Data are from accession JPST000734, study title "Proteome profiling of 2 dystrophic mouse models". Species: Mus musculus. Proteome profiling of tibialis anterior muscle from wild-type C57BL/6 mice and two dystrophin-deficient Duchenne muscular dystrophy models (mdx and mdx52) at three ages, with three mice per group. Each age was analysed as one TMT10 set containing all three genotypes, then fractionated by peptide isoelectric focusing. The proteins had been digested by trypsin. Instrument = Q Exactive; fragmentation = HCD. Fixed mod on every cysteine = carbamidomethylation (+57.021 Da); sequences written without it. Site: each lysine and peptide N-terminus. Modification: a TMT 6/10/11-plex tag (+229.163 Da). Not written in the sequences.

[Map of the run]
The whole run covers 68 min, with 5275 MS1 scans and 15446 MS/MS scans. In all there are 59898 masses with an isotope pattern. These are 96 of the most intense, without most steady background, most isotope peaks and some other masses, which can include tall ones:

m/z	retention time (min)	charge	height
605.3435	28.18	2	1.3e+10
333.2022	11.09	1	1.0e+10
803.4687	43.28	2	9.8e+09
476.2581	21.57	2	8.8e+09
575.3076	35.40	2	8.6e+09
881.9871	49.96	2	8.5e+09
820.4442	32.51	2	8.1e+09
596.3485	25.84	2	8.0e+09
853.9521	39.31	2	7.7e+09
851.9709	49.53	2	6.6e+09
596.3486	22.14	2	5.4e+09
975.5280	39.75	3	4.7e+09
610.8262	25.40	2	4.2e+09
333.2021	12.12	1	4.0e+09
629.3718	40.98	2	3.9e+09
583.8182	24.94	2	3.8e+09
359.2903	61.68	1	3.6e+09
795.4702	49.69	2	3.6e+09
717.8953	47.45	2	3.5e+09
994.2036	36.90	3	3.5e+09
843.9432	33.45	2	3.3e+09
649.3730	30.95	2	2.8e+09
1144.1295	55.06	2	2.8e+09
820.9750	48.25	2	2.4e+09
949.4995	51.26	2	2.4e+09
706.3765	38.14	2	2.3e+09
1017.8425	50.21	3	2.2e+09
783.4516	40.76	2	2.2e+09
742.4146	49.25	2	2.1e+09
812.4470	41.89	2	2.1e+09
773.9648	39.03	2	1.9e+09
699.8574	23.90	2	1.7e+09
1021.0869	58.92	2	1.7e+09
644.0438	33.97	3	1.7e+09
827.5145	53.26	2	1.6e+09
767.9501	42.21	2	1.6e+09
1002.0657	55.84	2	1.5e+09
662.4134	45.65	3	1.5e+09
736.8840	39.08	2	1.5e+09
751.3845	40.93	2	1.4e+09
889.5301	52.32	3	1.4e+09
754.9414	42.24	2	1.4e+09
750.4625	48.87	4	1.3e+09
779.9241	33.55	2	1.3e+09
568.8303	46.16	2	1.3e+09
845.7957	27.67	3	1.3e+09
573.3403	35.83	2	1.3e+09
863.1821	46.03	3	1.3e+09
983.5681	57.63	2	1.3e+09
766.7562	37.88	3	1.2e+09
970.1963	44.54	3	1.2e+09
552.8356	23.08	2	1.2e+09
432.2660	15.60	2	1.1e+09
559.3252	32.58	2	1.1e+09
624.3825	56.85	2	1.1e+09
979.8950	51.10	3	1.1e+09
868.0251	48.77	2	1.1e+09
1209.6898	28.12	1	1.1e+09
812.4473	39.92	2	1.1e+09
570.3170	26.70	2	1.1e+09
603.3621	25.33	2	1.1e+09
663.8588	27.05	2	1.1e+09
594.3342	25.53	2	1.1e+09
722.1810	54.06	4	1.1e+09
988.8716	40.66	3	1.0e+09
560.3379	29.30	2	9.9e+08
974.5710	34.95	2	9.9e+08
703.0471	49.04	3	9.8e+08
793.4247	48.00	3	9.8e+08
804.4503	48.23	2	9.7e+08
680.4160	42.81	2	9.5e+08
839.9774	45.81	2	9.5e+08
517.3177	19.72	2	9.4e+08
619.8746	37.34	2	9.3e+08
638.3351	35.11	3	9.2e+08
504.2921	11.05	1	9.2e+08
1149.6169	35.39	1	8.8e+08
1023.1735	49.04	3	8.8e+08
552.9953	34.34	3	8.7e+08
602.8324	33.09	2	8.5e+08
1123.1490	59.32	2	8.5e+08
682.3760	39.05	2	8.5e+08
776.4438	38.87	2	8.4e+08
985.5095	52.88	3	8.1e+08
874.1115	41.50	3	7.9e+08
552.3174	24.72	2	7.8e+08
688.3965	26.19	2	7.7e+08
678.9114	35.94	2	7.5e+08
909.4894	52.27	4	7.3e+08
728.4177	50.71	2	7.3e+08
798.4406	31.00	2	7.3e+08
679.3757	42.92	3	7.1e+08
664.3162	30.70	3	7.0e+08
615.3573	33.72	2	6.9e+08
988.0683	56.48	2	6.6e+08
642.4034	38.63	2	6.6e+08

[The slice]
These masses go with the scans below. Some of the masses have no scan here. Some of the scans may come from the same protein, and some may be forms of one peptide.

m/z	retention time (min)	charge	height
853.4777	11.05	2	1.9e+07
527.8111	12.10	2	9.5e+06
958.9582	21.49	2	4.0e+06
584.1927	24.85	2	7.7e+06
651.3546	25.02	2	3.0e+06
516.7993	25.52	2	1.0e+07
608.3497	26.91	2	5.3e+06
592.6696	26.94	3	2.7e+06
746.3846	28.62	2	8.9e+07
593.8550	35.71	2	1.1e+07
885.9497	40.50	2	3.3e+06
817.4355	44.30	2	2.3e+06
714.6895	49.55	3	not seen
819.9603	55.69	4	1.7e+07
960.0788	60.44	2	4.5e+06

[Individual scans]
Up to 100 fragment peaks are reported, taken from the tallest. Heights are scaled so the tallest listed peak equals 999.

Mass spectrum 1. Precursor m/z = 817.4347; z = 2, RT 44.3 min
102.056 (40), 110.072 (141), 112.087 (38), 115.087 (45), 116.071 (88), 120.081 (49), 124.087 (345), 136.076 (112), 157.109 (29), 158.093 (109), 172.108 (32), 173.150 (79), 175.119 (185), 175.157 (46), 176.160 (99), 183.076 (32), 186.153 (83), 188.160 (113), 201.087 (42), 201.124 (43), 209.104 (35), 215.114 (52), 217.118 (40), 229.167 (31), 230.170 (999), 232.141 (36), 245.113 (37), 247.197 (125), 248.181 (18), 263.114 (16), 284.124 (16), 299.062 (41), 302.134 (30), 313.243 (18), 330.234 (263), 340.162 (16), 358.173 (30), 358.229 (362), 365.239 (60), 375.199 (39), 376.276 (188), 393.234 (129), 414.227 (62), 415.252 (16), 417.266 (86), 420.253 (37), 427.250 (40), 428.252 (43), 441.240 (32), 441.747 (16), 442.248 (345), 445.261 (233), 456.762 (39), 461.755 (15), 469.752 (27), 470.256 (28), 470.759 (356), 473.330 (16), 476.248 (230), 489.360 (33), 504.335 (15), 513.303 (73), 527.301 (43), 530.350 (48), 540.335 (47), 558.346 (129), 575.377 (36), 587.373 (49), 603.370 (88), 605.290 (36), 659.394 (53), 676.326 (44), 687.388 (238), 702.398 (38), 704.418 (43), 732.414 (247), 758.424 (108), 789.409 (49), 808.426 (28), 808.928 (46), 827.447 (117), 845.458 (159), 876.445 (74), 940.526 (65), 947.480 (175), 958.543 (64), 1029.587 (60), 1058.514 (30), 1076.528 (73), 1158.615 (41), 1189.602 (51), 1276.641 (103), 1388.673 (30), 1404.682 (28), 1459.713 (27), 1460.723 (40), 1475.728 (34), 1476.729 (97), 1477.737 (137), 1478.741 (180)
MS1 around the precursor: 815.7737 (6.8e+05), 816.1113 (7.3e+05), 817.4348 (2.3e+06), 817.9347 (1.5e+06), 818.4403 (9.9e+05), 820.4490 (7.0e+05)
Matched peaks:
102.056 immonium E
112.087 immonium R-NH3
157.109 y1-H2O
158.093 y1-NH3
175.119 y1
215.114 y2-NH3
230.170 whole tag
232.141 y2
284.124 internal-AET-H2O
302.134 internal-AET
330.234 a1
358.173 y3-NH3
358.229 b1
375.199 y3
417.266 a2
427.250 b2-H2O
445.261 b2
476.248 y4
530.350 a3
540.335 b3-H2O
558.346 b3
605.290 y5
659.394 a4
676.326 y6
687.388 b4
758.424 b5
789.409 y7
808.426 prec-H2O++
808.928 prec-NH3++
827.447 b6-H2O
845.458 b6
876.445 y8
940.526 b7-H2O
947.480 y9
958.543 b7
1029.587 b8
1058.514 y10-H2O
1076.528 y10
1158.615 b9
1189.602 y11
1276.641 y12
Plausible peptides: {"QSLEASLAETE(me)GR": "fairly high"}
Protein: Keratin, type I cytoskeletal 10 (KRT10, P13645, Homo sapiens) (or a close relative), a common contaminant

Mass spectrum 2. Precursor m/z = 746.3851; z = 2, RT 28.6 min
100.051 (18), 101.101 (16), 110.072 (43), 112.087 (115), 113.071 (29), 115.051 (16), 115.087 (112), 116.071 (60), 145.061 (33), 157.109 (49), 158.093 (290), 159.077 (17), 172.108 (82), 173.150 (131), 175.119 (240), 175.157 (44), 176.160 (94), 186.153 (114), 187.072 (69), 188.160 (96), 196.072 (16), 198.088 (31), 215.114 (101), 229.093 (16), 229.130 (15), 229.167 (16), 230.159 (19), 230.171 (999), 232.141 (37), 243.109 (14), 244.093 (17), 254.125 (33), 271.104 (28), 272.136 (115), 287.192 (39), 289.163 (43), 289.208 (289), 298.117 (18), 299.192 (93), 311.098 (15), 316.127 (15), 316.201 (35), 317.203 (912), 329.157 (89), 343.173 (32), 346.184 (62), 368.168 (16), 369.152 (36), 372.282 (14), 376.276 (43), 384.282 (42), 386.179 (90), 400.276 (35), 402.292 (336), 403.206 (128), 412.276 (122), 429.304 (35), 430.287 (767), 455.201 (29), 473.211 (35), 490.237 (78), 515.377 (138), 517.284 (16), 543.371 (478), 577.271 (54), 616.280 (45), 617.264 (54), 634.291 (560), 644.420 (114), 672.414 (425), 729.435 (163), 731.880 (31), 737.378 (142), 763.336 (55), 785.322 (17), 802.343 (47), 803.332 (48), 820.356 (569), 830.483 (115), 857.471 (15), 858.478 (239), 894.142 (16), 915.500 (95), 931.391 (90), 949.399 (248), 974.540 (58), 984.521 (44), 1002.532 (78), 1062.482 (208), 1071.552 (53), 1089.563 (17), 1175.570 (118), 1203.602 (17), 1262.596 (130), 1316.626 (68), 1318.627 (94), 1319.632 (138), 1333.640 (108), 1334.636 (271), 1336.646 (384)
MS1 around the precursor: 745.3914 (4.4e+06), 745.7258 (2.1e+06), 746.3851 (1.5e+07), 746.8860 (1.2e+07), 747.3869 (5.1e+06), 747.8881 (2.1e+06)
Matched peaks:
112.087 immonium R-NH3
115.051 internal-GG
145.061 internal-GS
157.109 y1-H2O
158.093 y1-NH3
159.077 internal-EG-CO
175.119 y1
187.072 internal-EG
215.114 y2-NH3
229.093 internal-GGGG
230.171 whole tag
232.141 y2
244.093 internal-GEG
272.136 y3-NH3
289.163 y3
289.208 a1
317.203 b1
329.157 y4-NH3
346.184 y4
386.179 y5-NH3
402.292 a2
403.206 y5
412.276 b2-H2O
430.287 b2
473.211 y6-NH3
490.237 y6
515.377 a3
543.371 b3
577.271 y7
616.280 y8-H2O
617.264 y8-NH3
634.291 y8
644.420 a4
672.414 b4
729.435 b5
737.378 prec-H2O++
763.336 y9
802.343 y10-H2O
803.332 y10-NH3
820.356 y10
830.483 a6
858.478 b6
915.500 b7
931.391 y11-H2O
949.399 y11
974.540 a8
984.521 b8-H2O
1002.532 b8
1062.482 y12
1071.552 b9-H2O
1089.563 b9
1175.570 y13
1203.602 b11
Plausible peptides: {"SLLEGEGSSGGGGR": "high"}
Protein: Keratin, type I cytoskeletal 10 (KRT10, P13645, Homo sapiens) (or a close relative), a common contaminant

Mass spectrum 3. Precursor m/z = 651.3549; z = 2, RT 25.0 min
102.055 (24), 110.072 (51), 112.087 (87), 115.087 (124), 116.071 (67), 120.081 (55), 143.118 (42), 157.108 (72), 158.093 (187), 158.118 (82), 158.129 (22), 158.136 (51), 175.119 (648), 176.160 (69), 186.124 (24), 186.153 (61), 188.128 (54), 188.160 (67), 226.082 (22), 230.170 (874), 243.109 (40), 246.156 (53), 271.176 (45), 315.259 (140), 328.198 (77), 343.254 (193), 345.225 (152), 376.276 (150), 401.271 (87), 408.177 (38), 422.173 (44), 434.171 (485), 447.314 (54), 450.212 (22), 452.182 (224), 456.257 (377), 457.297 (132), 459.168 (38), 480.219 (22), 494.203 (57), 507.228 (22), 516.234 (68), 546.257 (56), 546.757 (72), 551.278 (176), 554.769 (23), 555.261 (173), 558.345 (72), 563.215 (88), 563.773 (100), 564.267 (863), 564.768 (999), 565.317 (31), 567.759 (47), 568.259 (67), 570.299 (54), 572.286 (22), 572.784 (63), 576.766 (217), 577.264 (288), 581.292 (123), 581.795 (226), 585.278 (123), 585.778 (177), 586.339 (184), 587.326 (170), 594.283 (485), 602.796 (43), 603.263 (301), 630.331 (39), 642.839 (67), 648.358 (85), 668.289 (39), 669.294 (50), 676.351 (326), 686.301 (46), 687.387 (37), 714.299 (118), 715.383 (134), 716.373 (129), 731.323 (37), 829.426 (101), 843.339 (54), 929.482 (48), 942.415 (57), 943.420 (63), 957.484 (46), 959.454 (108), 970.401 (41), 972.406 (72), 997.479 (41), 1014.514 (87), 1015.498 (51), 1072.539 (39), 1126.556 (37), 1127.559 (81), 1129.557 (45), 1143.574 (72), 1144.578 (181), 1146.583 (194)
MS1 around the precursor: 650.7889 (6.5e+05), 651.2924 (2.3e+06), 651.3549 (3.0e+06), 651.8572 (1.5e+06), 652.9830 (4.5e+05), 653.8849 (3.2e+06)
Matched peaks:
102.055 immonium E
112.087 immonium R-NH3
157.108 y1-H2O
158.093 y1-NH3
175.119 y1
230.170 whole tag
271.176 y2-NH3
315.259 a1
328.198 y3-NH3
343.254 b1
345.225 y3
456.257 y4-NH3
457.297 b2
558.345 a3
570.299 y5-NH3
586.339 b3
587.326 y5
642.839 prec-NH3++
687.387 a4
715.383 b4
716.373 y6
829.426 b5
957.484 b6
959.454 y8
997.479 b7-NH3
1014.514 b7
Plausible peptides: {"LNEENQGLR": "high"}
Protein: Rab GTPase-binding effector protein 2 (Rabep2, Q91WG2)

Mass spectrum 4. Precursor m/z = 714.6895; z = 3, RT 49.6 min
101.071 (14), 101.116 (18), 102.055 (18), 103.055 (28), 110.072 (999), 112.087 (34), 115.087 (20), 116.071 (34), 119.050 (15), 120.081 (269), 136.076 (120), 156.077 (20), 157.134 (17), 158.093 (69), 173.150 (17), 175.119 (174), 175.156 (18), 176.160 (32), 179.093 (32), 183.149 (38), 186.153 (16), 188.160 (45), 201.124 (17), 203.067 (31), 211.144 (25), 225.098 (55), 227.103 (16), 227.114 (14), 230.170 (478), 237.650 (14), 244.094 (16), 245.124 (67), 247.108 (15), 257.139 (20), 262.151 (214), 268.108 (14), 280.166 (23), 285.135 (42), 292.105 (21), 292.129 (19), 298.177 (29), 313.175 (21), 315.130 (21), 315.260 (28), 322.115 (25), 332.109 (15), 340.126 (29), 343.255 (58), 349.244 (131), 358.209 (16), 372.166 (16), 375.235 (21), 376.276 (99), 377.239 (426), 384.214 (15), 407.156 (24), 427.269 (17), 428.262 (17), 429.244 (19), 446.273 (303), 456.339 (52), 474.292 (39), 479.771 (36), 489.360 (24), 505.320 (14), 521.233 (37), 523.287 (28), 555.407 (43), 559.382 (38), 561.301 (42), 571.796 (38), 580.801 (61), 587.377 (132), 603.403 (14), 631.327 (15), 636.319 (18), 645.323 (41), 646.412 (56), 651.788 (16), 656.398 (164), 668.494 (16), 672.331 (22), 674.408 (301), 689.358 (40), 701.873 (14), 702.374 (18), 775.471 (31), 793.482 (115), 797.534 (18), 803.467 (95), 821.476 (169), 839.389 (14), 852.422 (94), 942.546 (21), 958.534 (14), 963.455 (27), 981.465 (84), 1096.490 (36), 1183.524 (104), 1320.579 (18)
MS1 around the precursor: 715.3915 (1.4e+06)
Matched peaks:
101.071 immonium Q
102.055 immonium E
110.072 immonium H
112.087 immonium R-NH3
120.081 immonium F
136.076 immonium Y
158.093 y1-NH3
175.119 y1
183.149 internal-PL-CO
201.124 internal-LS
203.067 internal-SD
211.144 internal-PL
225.098 internal-HS
230.170 whole tag
244.094 internal-QD
245.124 y2-NH3
257.139 internal-FH-CO
262.151 y2
280.166 internal-PLS-H2O
285.135 internal-FH
292.129 internal-YQ
298.177 internal-PLS
315.130 internal-QDA
322.115 internal-HSD-H2O
332.109 internal-SDE
340.126 internal-HSD
349.244 a1
358.209 y3-NH3
372.166 internal-SFH
375.235 y3
377.239 b1
407.156 internal-YQD
428.262 y4-H2O
429.244 y4-NH3
446.273 y4
474.292 b2
479.771 b6++
523.287 b7++
559.382 a3
561.301 y5
571.796 b8-H2O++
580.801 b8++
587.377 b3
636.319 b9-H2O++
645.323 b9++
646.412 a4
651.788 y11-H2O++
656.398 b4-H2O
672.331 y6-NH3
674.408 b4
689.358 y6
793.482 a5
803.467 b5-H2O
821.476 b5
839.389 b12-H2O++
852.422 y7
958.534 b6
963.455 y8-H2O
981.465 y8
1096.490 y9
1183.524 y10
1320.579 y11
Plausible peptides: {"FPLSFHSDEYQDALSR via the M+1 peak": "high"}
Protein: N-acetylgalactosamine-6-sulfatase (Galns, Q571E4)

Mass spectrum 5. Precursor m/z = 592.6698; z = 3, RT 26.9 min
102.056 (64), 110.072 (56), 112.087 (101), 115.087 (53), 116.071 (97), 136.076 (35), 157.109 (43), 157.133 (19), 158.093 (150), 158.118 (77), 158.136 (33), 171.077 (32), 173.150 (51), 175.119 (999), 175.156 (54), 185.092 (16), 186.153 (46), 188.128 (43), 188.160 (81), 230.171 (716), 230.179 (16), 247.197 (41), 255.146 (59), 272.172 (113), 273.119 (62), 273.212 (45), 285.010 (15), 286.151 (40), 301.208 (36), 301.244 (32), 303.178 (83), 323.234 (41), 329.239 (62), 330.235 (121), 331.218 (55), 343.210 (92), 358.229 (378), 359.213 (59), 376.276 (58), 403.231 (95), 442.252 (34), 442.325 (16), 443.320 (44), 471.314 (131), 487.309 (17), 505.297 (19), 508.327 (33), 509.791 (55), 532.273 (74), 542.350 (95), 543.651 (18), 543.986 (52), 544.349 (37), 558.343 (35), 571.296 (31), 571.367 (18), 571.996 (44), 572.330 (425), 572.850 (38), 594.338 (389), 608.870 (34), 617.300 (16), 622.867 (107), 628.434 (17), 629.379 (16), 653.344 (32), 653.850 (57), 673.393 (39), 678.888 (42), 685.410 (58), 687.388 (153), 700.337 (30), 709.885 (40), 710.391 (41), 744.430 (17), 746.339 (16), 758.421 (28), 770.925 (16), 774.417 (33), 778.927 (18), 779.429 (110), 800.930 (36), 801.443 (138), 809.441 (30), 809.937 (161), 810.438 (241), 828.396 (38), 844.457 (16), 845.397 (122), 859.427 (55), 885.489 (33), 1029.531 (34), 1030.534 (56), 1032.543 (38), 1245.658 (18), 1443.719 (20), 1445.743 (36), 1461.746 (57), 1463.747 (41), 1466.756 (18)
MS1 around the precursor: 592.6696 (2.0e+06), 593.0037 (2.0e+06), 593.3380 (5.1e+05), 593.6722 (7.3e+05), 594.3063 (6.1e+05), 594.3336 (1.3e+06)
Matched peaks:
102.056 immonium E
112.087 immonium R-NH3
157.109 y1-H2O
158.093 y1-NH3
175.119 y1
230.171 whole tag
273.119 y2-NH3
330.235 a1
358.229 b1
403.231 y3
443.320 a2
471.314 b2
509.791 y6++
532.273 y4
542.350 b3
558.343 b6++
622.867 b7++
629.379 b4
653.344 y9++
687.388 b8++
709.885 y10++
710.391 y10++ M+1
758.421 b5
801.443 b10++
Plausible peptides: {"QIASEKEEIDR": "high"}
Protein: RalA-binding protein 1 (Ralbp1, Q62172)

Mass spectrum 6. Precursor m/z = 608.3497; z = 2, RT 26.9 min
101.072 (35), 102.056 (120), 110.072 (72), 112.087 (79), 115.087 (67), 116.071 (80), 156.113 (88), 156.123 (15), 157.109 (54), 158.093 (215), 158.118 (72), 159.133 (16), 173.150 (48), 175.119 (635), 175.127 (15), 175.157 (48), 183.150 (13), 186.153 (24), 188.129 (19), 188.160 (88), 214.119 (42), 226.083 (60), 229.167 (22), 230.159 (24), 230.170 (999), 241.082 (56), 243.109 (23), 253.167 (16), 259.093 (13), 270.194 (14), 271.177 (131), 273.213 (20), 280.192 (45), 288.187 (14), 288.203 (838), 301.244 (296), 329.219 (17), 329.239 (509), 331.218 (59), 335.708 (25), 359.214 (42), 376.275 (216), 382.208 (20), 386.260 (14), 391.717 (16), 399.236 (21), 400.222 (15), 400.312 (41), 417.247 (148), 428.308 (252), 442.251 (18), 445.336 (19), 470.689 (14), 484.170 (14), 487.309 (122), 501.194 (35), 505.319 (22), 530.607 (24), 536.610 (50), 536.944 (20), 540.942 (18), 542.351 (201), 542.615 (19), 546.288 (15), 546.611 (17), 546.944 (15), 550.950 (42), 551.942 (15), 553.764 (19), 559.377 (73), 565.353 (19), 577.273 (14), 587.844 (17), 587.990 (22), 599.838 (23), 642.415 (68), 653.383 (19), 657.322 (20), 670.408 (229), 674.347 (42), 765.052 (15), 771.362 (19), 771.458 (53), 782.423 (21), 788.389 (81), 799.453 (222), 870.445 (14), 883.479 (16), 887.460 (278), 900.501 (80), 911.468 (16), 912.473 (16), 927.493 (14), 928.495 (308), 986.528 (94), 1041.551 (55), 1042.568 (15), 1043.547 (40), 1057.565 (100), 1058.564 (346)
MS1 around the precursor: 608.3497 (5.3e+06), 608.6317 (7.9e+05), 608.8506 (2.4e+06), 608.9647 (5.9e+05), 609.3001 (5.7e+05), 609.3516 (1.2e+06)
Matched peaks:
101.072 immonium Q
102.056 immonium E
112.087 immonium R-NH3
157.109 y1-H2O
158.093 y1-NH3
175.119 y1
214.119 internal-VN
230.170 whole tag
241.082 internal-EE-H2O
243.109 internal-NQ
259.093 internal-EE
270.194 y2-H2O
271.177 y2-NH3
288.203 y2
301.244 a1
329.239 b1
399.236 y3-H2O
400.222 y3-NH3
400.312 a2
417.247 y3
428.308 b2
501.194 internal-NQEE
542.351 b3
546.288 y4
599.838 prec-NH3++
642.415 a4
653.383 b4-NH3
657.322 y5-NH3
670.408 b4
674.347 y5
771.362 y6-NH3
771.458 a5
782.423 b5-NH3
788.389 y6
799.453 b5
887.460 y7
900.501 a6
911.468 b6-NH3
912.473 b6-NH3 M+1
928.495 b6
Plausible peptides: {"VVNQEELR": "high"}
Protein: Zinc finger protein 830 (Znf830, Q8R1N0)

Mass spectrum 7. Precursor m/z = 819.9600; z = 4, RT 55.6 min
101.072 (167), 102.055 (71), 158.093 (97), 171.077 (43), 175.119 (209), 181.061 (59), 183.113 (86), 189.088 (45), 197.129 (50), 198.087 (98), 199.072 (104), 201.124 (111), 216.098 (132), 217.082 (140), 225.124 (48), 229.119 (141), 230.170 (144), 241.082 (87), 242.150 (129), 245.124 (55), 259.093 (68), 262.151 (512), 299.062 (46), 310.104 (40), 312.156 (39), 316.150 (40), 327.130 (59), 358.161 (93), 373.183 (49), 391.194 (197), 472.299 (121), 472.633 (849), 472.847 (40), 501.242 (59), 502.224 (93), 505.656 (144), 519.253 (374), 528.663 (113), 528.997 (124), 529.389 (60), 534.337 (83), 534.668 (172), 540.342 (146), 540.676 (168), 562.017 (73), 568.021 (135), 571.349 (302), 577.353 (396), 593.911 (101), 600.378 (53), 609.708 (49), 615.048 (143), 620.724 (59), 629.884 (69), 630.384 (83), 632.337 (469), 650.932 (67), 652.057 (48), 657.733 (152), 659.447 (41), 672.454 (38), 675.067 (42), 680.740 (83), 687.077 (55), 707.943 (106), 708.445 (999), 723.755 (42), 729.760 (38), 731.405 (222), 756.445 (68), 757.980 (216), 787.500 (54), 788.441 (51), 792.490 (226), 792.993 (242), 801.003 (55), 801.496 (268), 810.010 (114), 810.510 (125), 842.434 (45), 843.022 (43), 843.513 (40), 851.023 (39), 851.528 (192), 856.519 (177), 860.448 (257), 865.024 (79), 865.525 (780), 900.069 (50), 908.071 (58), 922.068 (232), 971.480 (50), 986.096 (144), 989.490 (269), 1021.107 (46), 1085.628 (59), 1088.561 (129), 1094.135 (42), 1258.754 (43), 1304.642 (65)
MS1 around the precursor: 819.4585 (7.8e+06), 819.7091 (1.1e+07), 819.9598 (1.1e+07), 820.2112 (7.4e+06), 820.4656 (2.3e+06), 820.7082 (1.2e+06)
Matched peaks:
101.072 immonium Q
102.055 immonium E
158.093 y1-NH3
175.119 y1
189.088 internal-SE-CO
198.087 internal-SQ-H2O
199.072 internal-SE-H2O
201.124 internal-EV-CO
216.098 internal-SQ
217.082 internal-SE
229.119 internal-EV
230.170 whole tag
241.082 internal-EE-H2O
242.150 internal-QL
245.124 y2-NH3
259.093 internal-EE
262.151 y2
316.150 internal-SEV
358.161 internal-EVE
373.183 y3-H2O
391.194 y3
472.633 b6+++
472.847 b2++
501.242 y4-H2O
502.224 y4-NH3
505.656 b7+++
519.253 y4
529.389 b3++
534.668 b8+++
577.353 b9+++
593.911 b4++
615.048 b10+++
632.337 y5
650.932 b5++
657.733 b11+++
708.445 b6++
729.760 b13+++
731.405 y6
757.980 b7++
792.490 b8-H2O++
792.993 b8-H2O++ M+1
801.496 b8++
842.434 y7-H2O
856.519 b9-H2O++
860.448 y7
865.525 b9++
922.068 b10++
971.480 y8-H2O
986.096 b11++
989.490 y8
1021.107 b12-NH3++
1085.628 b13-NH3++
1088.561 y9
1094.135 b13++
1304.642 y11
Plausible peptides: {"KKLENDVSQLQSEVEEVIQESR via the M+2 peak": "high"}
Protein: Myosin-8 (Myh8, P13542)

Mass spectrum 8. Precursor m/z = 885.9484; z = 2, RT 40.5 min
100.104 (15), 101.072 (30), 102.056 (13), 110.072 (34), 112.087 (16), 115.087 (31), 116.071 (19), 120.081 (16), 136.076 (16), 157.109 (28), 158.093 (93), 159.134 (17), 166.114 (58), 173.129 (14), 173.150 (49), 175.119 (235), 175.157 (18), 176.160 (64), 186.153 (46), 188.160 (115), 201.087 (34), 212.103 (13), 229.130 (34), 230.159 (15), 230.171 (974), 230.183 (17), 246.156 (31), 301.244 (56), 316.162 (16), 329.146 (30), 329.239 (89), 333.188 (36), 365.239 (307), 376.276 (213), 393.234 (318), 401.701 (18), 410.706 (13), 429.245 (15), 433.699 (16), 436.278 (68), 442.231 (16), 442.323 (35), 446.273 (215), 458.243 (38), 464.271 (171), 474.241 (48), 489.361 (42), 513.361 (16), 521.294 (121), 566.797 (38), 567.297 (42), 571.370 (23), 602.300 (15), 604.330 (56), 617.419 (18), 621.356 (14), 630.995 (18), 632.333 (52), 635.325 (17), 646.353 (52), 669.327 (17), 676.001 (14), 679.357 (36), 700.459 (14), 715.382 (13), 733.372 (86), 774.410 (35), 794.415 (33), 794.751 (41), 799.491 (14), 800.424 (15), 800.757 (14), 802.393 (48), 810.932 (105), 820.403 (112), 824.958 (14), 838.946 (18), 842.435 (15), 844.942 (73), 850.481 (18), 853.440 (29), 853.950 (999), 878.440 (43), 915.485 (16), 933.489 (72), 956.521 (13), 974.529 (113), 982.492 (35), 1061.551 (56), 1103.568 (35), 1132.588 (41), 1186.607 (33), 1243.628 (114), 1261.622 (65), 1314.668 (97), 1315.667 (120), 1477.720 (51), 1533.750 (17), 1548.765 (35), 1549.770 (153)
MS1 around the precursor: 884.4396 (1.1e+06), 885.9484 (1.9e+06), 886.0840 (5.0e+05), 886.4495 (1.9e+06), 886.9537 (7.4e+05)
Matched peaks:
101.072 immonium Q
102.056 immonium E
112.087 immonium R-NH3
136.076 immonium Y
157.109 y1-H2O
158.093 y1-NH3
175.119 y1
229.130 y2-NH3
230.171 whole tag
246.156 y2
316.162 y3-NH3
329.146 internal-QAE
333.188 y3
365.239 a1
393.234 b1
429.245 y4-NH3
436.278 a2
442.231 internal-IQAE
446.273 y4
464.271 b2
521.294 b3
604.330 b4-CH4SO
646.353 y6
733.372 b5-CH4SO
774.410 y7
820.403 b6-CH4SO
853.950 prec-CH4SO++
933.489 b7-CH4SO
956.521 y9-H2O
974.529 y9
1061.551 b8-CH4SO
1103.568 y10
1132.588 b9-CH4SO
1186.607 y11-CH4SO
1243.628 y12-CH4SO
1261.622 b10-CH4SO
1314.668 y13-CH4SO
1315.667 y13-CH4SO M+1
Plausible peptides: {"YAGM(ox)ESIQAELSAR": "high"}
Protein: eEF1A lysine and N-terminal methyltransferase (Mettl13, Q91YR5)

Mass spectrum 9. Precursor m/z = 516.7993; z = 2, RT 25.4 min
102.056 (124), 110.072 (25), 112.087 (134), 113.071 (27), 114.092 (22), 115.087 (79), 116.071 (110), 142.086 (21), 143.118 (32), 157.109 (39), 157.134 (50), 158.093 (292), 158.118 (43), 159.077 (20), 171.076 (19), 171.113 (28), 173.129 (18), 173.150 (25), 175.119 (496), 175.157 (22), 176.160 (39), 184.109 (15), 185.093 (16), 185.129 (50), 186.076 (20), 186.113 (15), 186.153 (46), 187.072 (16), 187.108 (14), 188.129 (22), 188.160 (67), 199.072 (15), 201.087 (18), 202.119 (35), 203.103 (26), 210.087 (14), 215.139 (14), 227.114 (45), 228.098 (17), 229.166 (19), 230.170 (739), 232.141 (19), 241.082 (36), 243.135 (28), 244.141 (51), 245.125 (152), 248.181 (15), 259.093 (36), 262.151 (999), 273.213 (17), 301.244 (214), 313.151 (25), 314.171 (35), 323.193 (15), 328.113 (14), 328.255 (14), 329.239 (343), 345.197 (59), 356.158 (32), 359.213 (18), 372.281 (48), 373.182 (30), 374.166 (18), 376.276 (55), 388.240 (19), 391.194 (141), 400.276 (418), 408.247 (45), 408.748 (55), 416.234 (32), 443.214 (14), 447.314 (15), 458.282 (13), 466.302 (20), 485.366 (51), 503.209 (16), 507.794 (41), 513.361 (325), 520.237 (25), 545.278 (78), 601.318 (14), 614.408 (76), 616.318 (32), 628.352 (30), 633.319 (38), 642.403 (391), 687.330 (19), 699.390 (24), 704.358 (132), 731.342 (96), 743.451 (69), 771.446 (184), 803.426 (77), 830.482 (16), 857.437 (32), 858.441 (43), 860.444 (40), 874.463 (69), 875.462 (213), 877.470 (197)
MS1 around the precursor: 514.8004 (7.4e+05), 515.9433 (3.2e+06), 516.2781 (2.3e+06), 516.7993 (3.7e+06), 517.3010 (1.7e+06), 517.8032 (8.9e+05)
Matched peaks:
102.056 immonium E
112.087 immonium R-NH3
157.109 y1-H2O
157.134 internal-AL-CO
158.093 y1-NH3
175.119 y1
185.129 internal-AL
215.139 internal-LE-CO
230.170 whole tag
241.082 internal-EE-H2O
243.135 internal-LE
244.141 y2-H2O
245.125 y2-NH3
259.093 internal-EE
262.151 y2
301.244 a1
314.171 internal-ALE
329.239 b1
372.281 a2
373.182 y3-H2O
374.166 y3-NH3
391.194 y3
400.276 b2
443.214 internal-ALEE
485.366 a3
503.209 y4-NH3
507.794 prec-H2O++
513.361 b3
520.237 y4
614.408 a4
633.319 y5
642.403 b4
687.330 y6-NH3
704.358 y6
743.451 a5
771.446 b5
Plausible peptides: {"VALEESR": "high"}
Protein: Melanoma inhibitory activity protein 2 (Mia2, Q91ZV0)

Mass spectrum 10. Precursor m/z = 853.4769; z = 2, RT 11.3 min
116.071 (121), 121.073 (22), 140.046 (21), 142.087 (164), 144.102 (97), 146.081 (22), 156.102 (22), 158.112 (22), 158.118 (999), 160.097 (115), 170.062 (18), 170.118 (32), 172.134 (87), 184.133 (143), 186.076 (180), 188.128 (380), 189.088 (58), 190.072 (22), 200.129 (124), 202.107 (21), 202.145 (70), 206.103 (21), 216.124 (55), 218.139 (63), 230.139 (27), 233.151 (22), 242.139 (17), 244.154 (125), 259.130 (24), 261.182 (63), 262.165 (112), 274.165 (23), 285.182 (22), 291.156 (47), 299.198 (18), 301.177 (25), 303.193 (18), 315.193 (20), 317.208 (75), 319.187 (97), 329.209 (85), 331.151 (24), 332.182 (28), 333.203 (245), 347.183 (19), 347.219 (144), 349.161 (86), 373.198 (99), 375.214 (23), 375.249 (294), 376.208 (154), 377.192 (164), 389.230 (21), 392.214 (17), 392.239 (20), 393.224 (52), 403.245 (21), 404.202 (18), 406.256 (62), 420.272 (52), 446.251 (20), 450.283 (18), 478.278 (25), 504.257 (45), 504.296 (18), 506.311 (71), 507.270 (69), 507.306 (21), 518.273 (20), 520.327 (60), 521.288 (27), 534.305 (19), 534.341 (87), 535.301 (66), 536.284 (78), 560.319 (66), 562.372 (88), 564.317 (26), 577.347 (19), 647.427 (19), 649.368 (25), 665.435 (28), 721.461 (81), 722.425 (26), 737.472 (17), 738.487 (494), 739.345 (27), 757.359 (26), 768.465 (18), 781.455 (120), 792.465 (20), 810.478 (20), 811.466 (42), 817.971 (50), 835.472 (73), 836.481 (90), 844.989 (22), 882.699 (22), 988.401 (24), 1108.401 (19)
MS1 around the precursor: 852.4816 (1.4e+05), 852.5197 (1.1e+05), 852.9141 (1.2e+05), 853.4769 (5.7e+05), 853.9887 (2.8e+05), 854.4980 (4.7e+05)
Matched peaks: no ion series assigned
Plausible peptides: unassigned

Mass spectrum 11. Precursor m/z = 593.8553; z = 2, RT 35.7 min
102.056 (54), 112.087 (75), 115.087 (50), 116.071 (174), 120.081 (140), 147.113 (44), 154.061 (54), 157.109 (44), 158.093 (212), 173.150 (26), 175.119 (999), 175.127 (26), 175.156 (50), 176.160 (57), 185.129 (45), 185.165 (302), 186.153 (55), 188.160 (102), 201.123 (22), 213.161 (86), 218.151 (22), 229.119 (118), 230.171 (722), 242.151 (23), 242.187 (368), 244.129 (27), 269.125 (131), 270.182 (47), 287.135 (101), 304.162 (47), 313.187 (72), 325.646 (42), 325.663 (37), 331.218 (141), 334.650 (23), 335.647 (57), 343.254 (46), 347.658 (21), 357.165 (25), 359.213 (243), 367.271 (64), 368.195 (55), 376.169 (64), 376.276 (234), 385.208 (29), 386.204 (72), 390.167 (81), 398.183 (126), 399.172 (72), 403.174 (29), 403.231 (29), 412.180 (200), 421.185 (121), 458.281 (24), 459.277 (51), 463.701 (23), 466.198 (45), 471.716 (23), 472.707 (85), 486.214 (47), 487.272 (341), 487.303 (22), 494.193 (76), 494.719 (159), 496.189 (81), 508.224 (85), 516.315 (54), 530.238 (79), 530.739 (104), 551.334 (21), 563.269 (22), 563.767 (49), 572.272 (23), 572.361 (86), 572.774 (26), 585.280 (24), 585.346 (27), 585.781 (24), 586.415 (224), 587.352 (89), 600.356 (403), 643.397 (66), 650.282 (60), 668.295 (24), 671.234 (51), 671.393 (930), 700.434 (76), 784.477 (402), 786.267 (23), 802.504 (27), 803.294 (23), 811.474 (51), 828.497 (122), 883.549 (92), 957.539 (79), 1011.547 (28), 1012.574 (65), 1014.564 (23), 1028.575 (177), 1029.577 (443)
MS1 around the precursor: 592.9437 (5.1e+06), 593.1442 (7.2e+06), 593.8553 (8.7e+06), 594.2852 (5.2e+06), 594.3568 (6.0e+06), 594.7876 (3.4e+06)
Matched peaks:
102.056 immonium E
112.087 immonium R-NH3
157.109 y1-H2O
158.093 y1-NH3
175.119 y1
185.129 internal-LA
185.165 internal-IV-CO
201.123 internal-VE-CO
213.161 internal-IV
229.119 internal-VE
230.171 whole tag
242.151 internal-QL
287.135 y2-NH3
304.162 y2
313.187 internal-QLA
331.218 a1
359.213 b1
386.204 y3-NH3
403.231 y3
459.277 a2
487.272 b2
516.315 y4
572.361 a3
585.346 prec-NH3++
587.352 y5
600.356 b3
643.397 a4
671.393 b4
700.434 y6
784.477 b5
811.474 y7-NH3
828.497 y7
883.549 b6
Plausible peptides: {"EQLAIVER": "high"}
Protein: Myosin-8 (Myh8, P13542) (or a close relative)

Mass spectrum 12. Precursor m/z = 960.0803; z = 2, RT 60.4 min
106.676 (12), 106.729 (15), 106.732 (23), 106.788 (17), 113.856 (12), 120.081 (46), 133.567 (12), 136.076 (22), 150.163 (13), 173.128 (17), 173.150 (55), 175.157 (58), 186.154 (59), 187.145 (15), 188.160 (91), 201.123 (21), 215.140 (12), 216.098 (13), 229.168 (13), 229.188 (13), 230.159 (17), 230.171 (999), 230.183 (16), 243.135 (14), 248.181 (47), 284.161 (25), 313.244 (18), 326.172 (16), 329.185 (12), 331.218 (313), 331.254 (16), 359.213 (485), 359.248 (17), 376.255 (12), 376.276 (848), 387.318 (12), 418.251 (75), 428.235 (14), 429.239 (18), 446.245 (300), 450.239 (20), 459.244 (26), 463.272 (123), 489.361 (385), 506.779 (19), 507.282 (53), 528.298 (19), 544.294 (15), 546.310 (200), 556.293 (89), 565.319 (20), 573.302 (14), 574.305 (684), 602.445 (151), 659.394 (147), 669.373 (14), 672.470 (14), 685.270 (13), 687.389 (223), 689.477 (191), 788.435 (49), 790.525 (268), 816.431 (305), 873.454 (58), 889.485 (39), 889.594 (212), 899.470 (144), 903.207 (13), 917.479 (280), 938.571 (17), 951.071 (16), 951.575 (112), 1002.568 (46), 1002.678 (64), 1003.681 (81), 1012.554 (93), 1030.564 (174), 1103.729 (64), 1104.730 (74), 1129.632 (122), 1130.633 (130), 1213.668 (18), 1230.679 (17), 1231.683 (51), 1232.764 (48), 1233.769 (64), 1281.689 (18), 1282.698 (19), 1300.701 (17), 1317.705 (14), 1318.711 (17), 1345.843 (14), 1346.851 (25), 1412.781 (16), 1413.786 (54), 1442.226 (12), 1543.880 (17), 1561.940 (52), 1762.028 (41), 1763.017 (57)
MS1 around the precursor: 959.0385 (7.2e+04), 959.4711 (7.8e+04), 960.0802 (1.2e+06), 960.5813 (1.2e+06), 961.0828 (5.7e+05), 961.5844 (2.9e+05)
Matched peaks:
173.128 internal-VT-CO
187.145 internal-TL-CO
201.123 internal-VT
215.140 internal-TL
216.098 internal-SQ
230.171 whole tag
243.135 internal-IE
329.185 internal-SQI
331.218 a1
359.213 b1
359.248 y1-NH3
376.276 y1
418.251 a2
428.235 b2-H2O
446.245 b2
489.361 y2
546.310 a3
556.293 b3-H2O
574.305 b3
602.445 y3
659.394 a4
669.373 b4-H2O
687.389 b4
689.477 y4
788.435 a5
790.525 y5
816.431 b5
889.485 a6
889.594 y6
899.470 b6-H2O
917.479 b6
951.071 prec-H2O++
1002.568 a7
1002.678 y7
1003.681 y7 M+1
1012.554 b7-H2O
1030.564 b7
1103.729 y8
1104.730 y8 M+1
1129.632 b8
1130.633 b8 M+1
1230.679 b9
1232.764 y9
1233.769 y9 M+1
1317.705 b10
1318.711 b10 M+1
1345.843 y10
1412.781 b11-H2O
1543.880 b12
Plausible peptides: {"ESQIETLVTSLLK": "high"}
Protein: Melanoma inhibitory activity protein 2 (Mia2, Q91ZV0)

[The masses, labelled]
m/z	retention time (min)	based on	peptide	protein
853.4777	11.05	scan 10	no label	-
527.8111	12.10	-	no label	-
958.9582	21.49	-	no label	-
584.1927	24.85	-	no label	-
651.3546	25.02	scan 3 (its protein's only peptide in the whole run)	LNEENQGLR	Rabep2 (rests on one peptide)
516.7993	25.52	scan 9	VALEESR	Mia2
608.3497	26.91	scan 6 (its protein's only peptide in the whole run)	VVNQEELR	Znf830 (rests on one peptide)
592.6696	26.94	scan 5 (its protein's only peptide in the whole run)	QIASEKEEIDR	Ralbp1 (rests on one peptide)
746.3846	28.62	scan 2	SLLEGEGSSGGGGR	KRT10 of Homo sapiens (or a close relative), a contaminant
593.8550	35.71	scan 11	EQLAIVER	Myh8 (or a close relative)
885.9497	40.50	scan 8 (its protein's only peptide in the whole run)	YAGM(ox)ESIQAELSAR	Mettl13 (rests on one peptide)
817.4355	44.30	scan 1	QSLEASLAETE(me)GR	KRT10 of Homo sapiens (or a close relative), a contaminant
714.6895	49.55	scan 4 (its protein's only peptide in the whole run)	FPLSFHSDEYQDALSR via the M+1 peak	Galns (rests on one peptide)
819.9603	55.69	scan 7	KKLENDVSQLQSEVEEVIQESR via the M+2 peak	Myh8
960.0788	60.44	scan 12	ESQIETLVTSLLK	Mia2

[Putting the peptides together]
- Scans 1 and 2: 2 peptides of Keratin, type I cytoskeletal 10 (KRT10, P13645, Homo sapiens), a common contaminant. These scans cover residues 387-399 and 451-464 of its 584 residues.
- Scans 7 and 11: 2 peptides of Myosin-8 (Myh8, P13542). These scans cover residues 1672-1679 and 1731-1752 of its 1937 residues. 1 of the peptides could also come from a close relative.
- Scans 9 and 12: 2 peptides of Melanoma inhibitory activity protein 2 (Mia2, Q91ZV0). These scans cover residues 841-847 and 858-870 of its 1396 residues.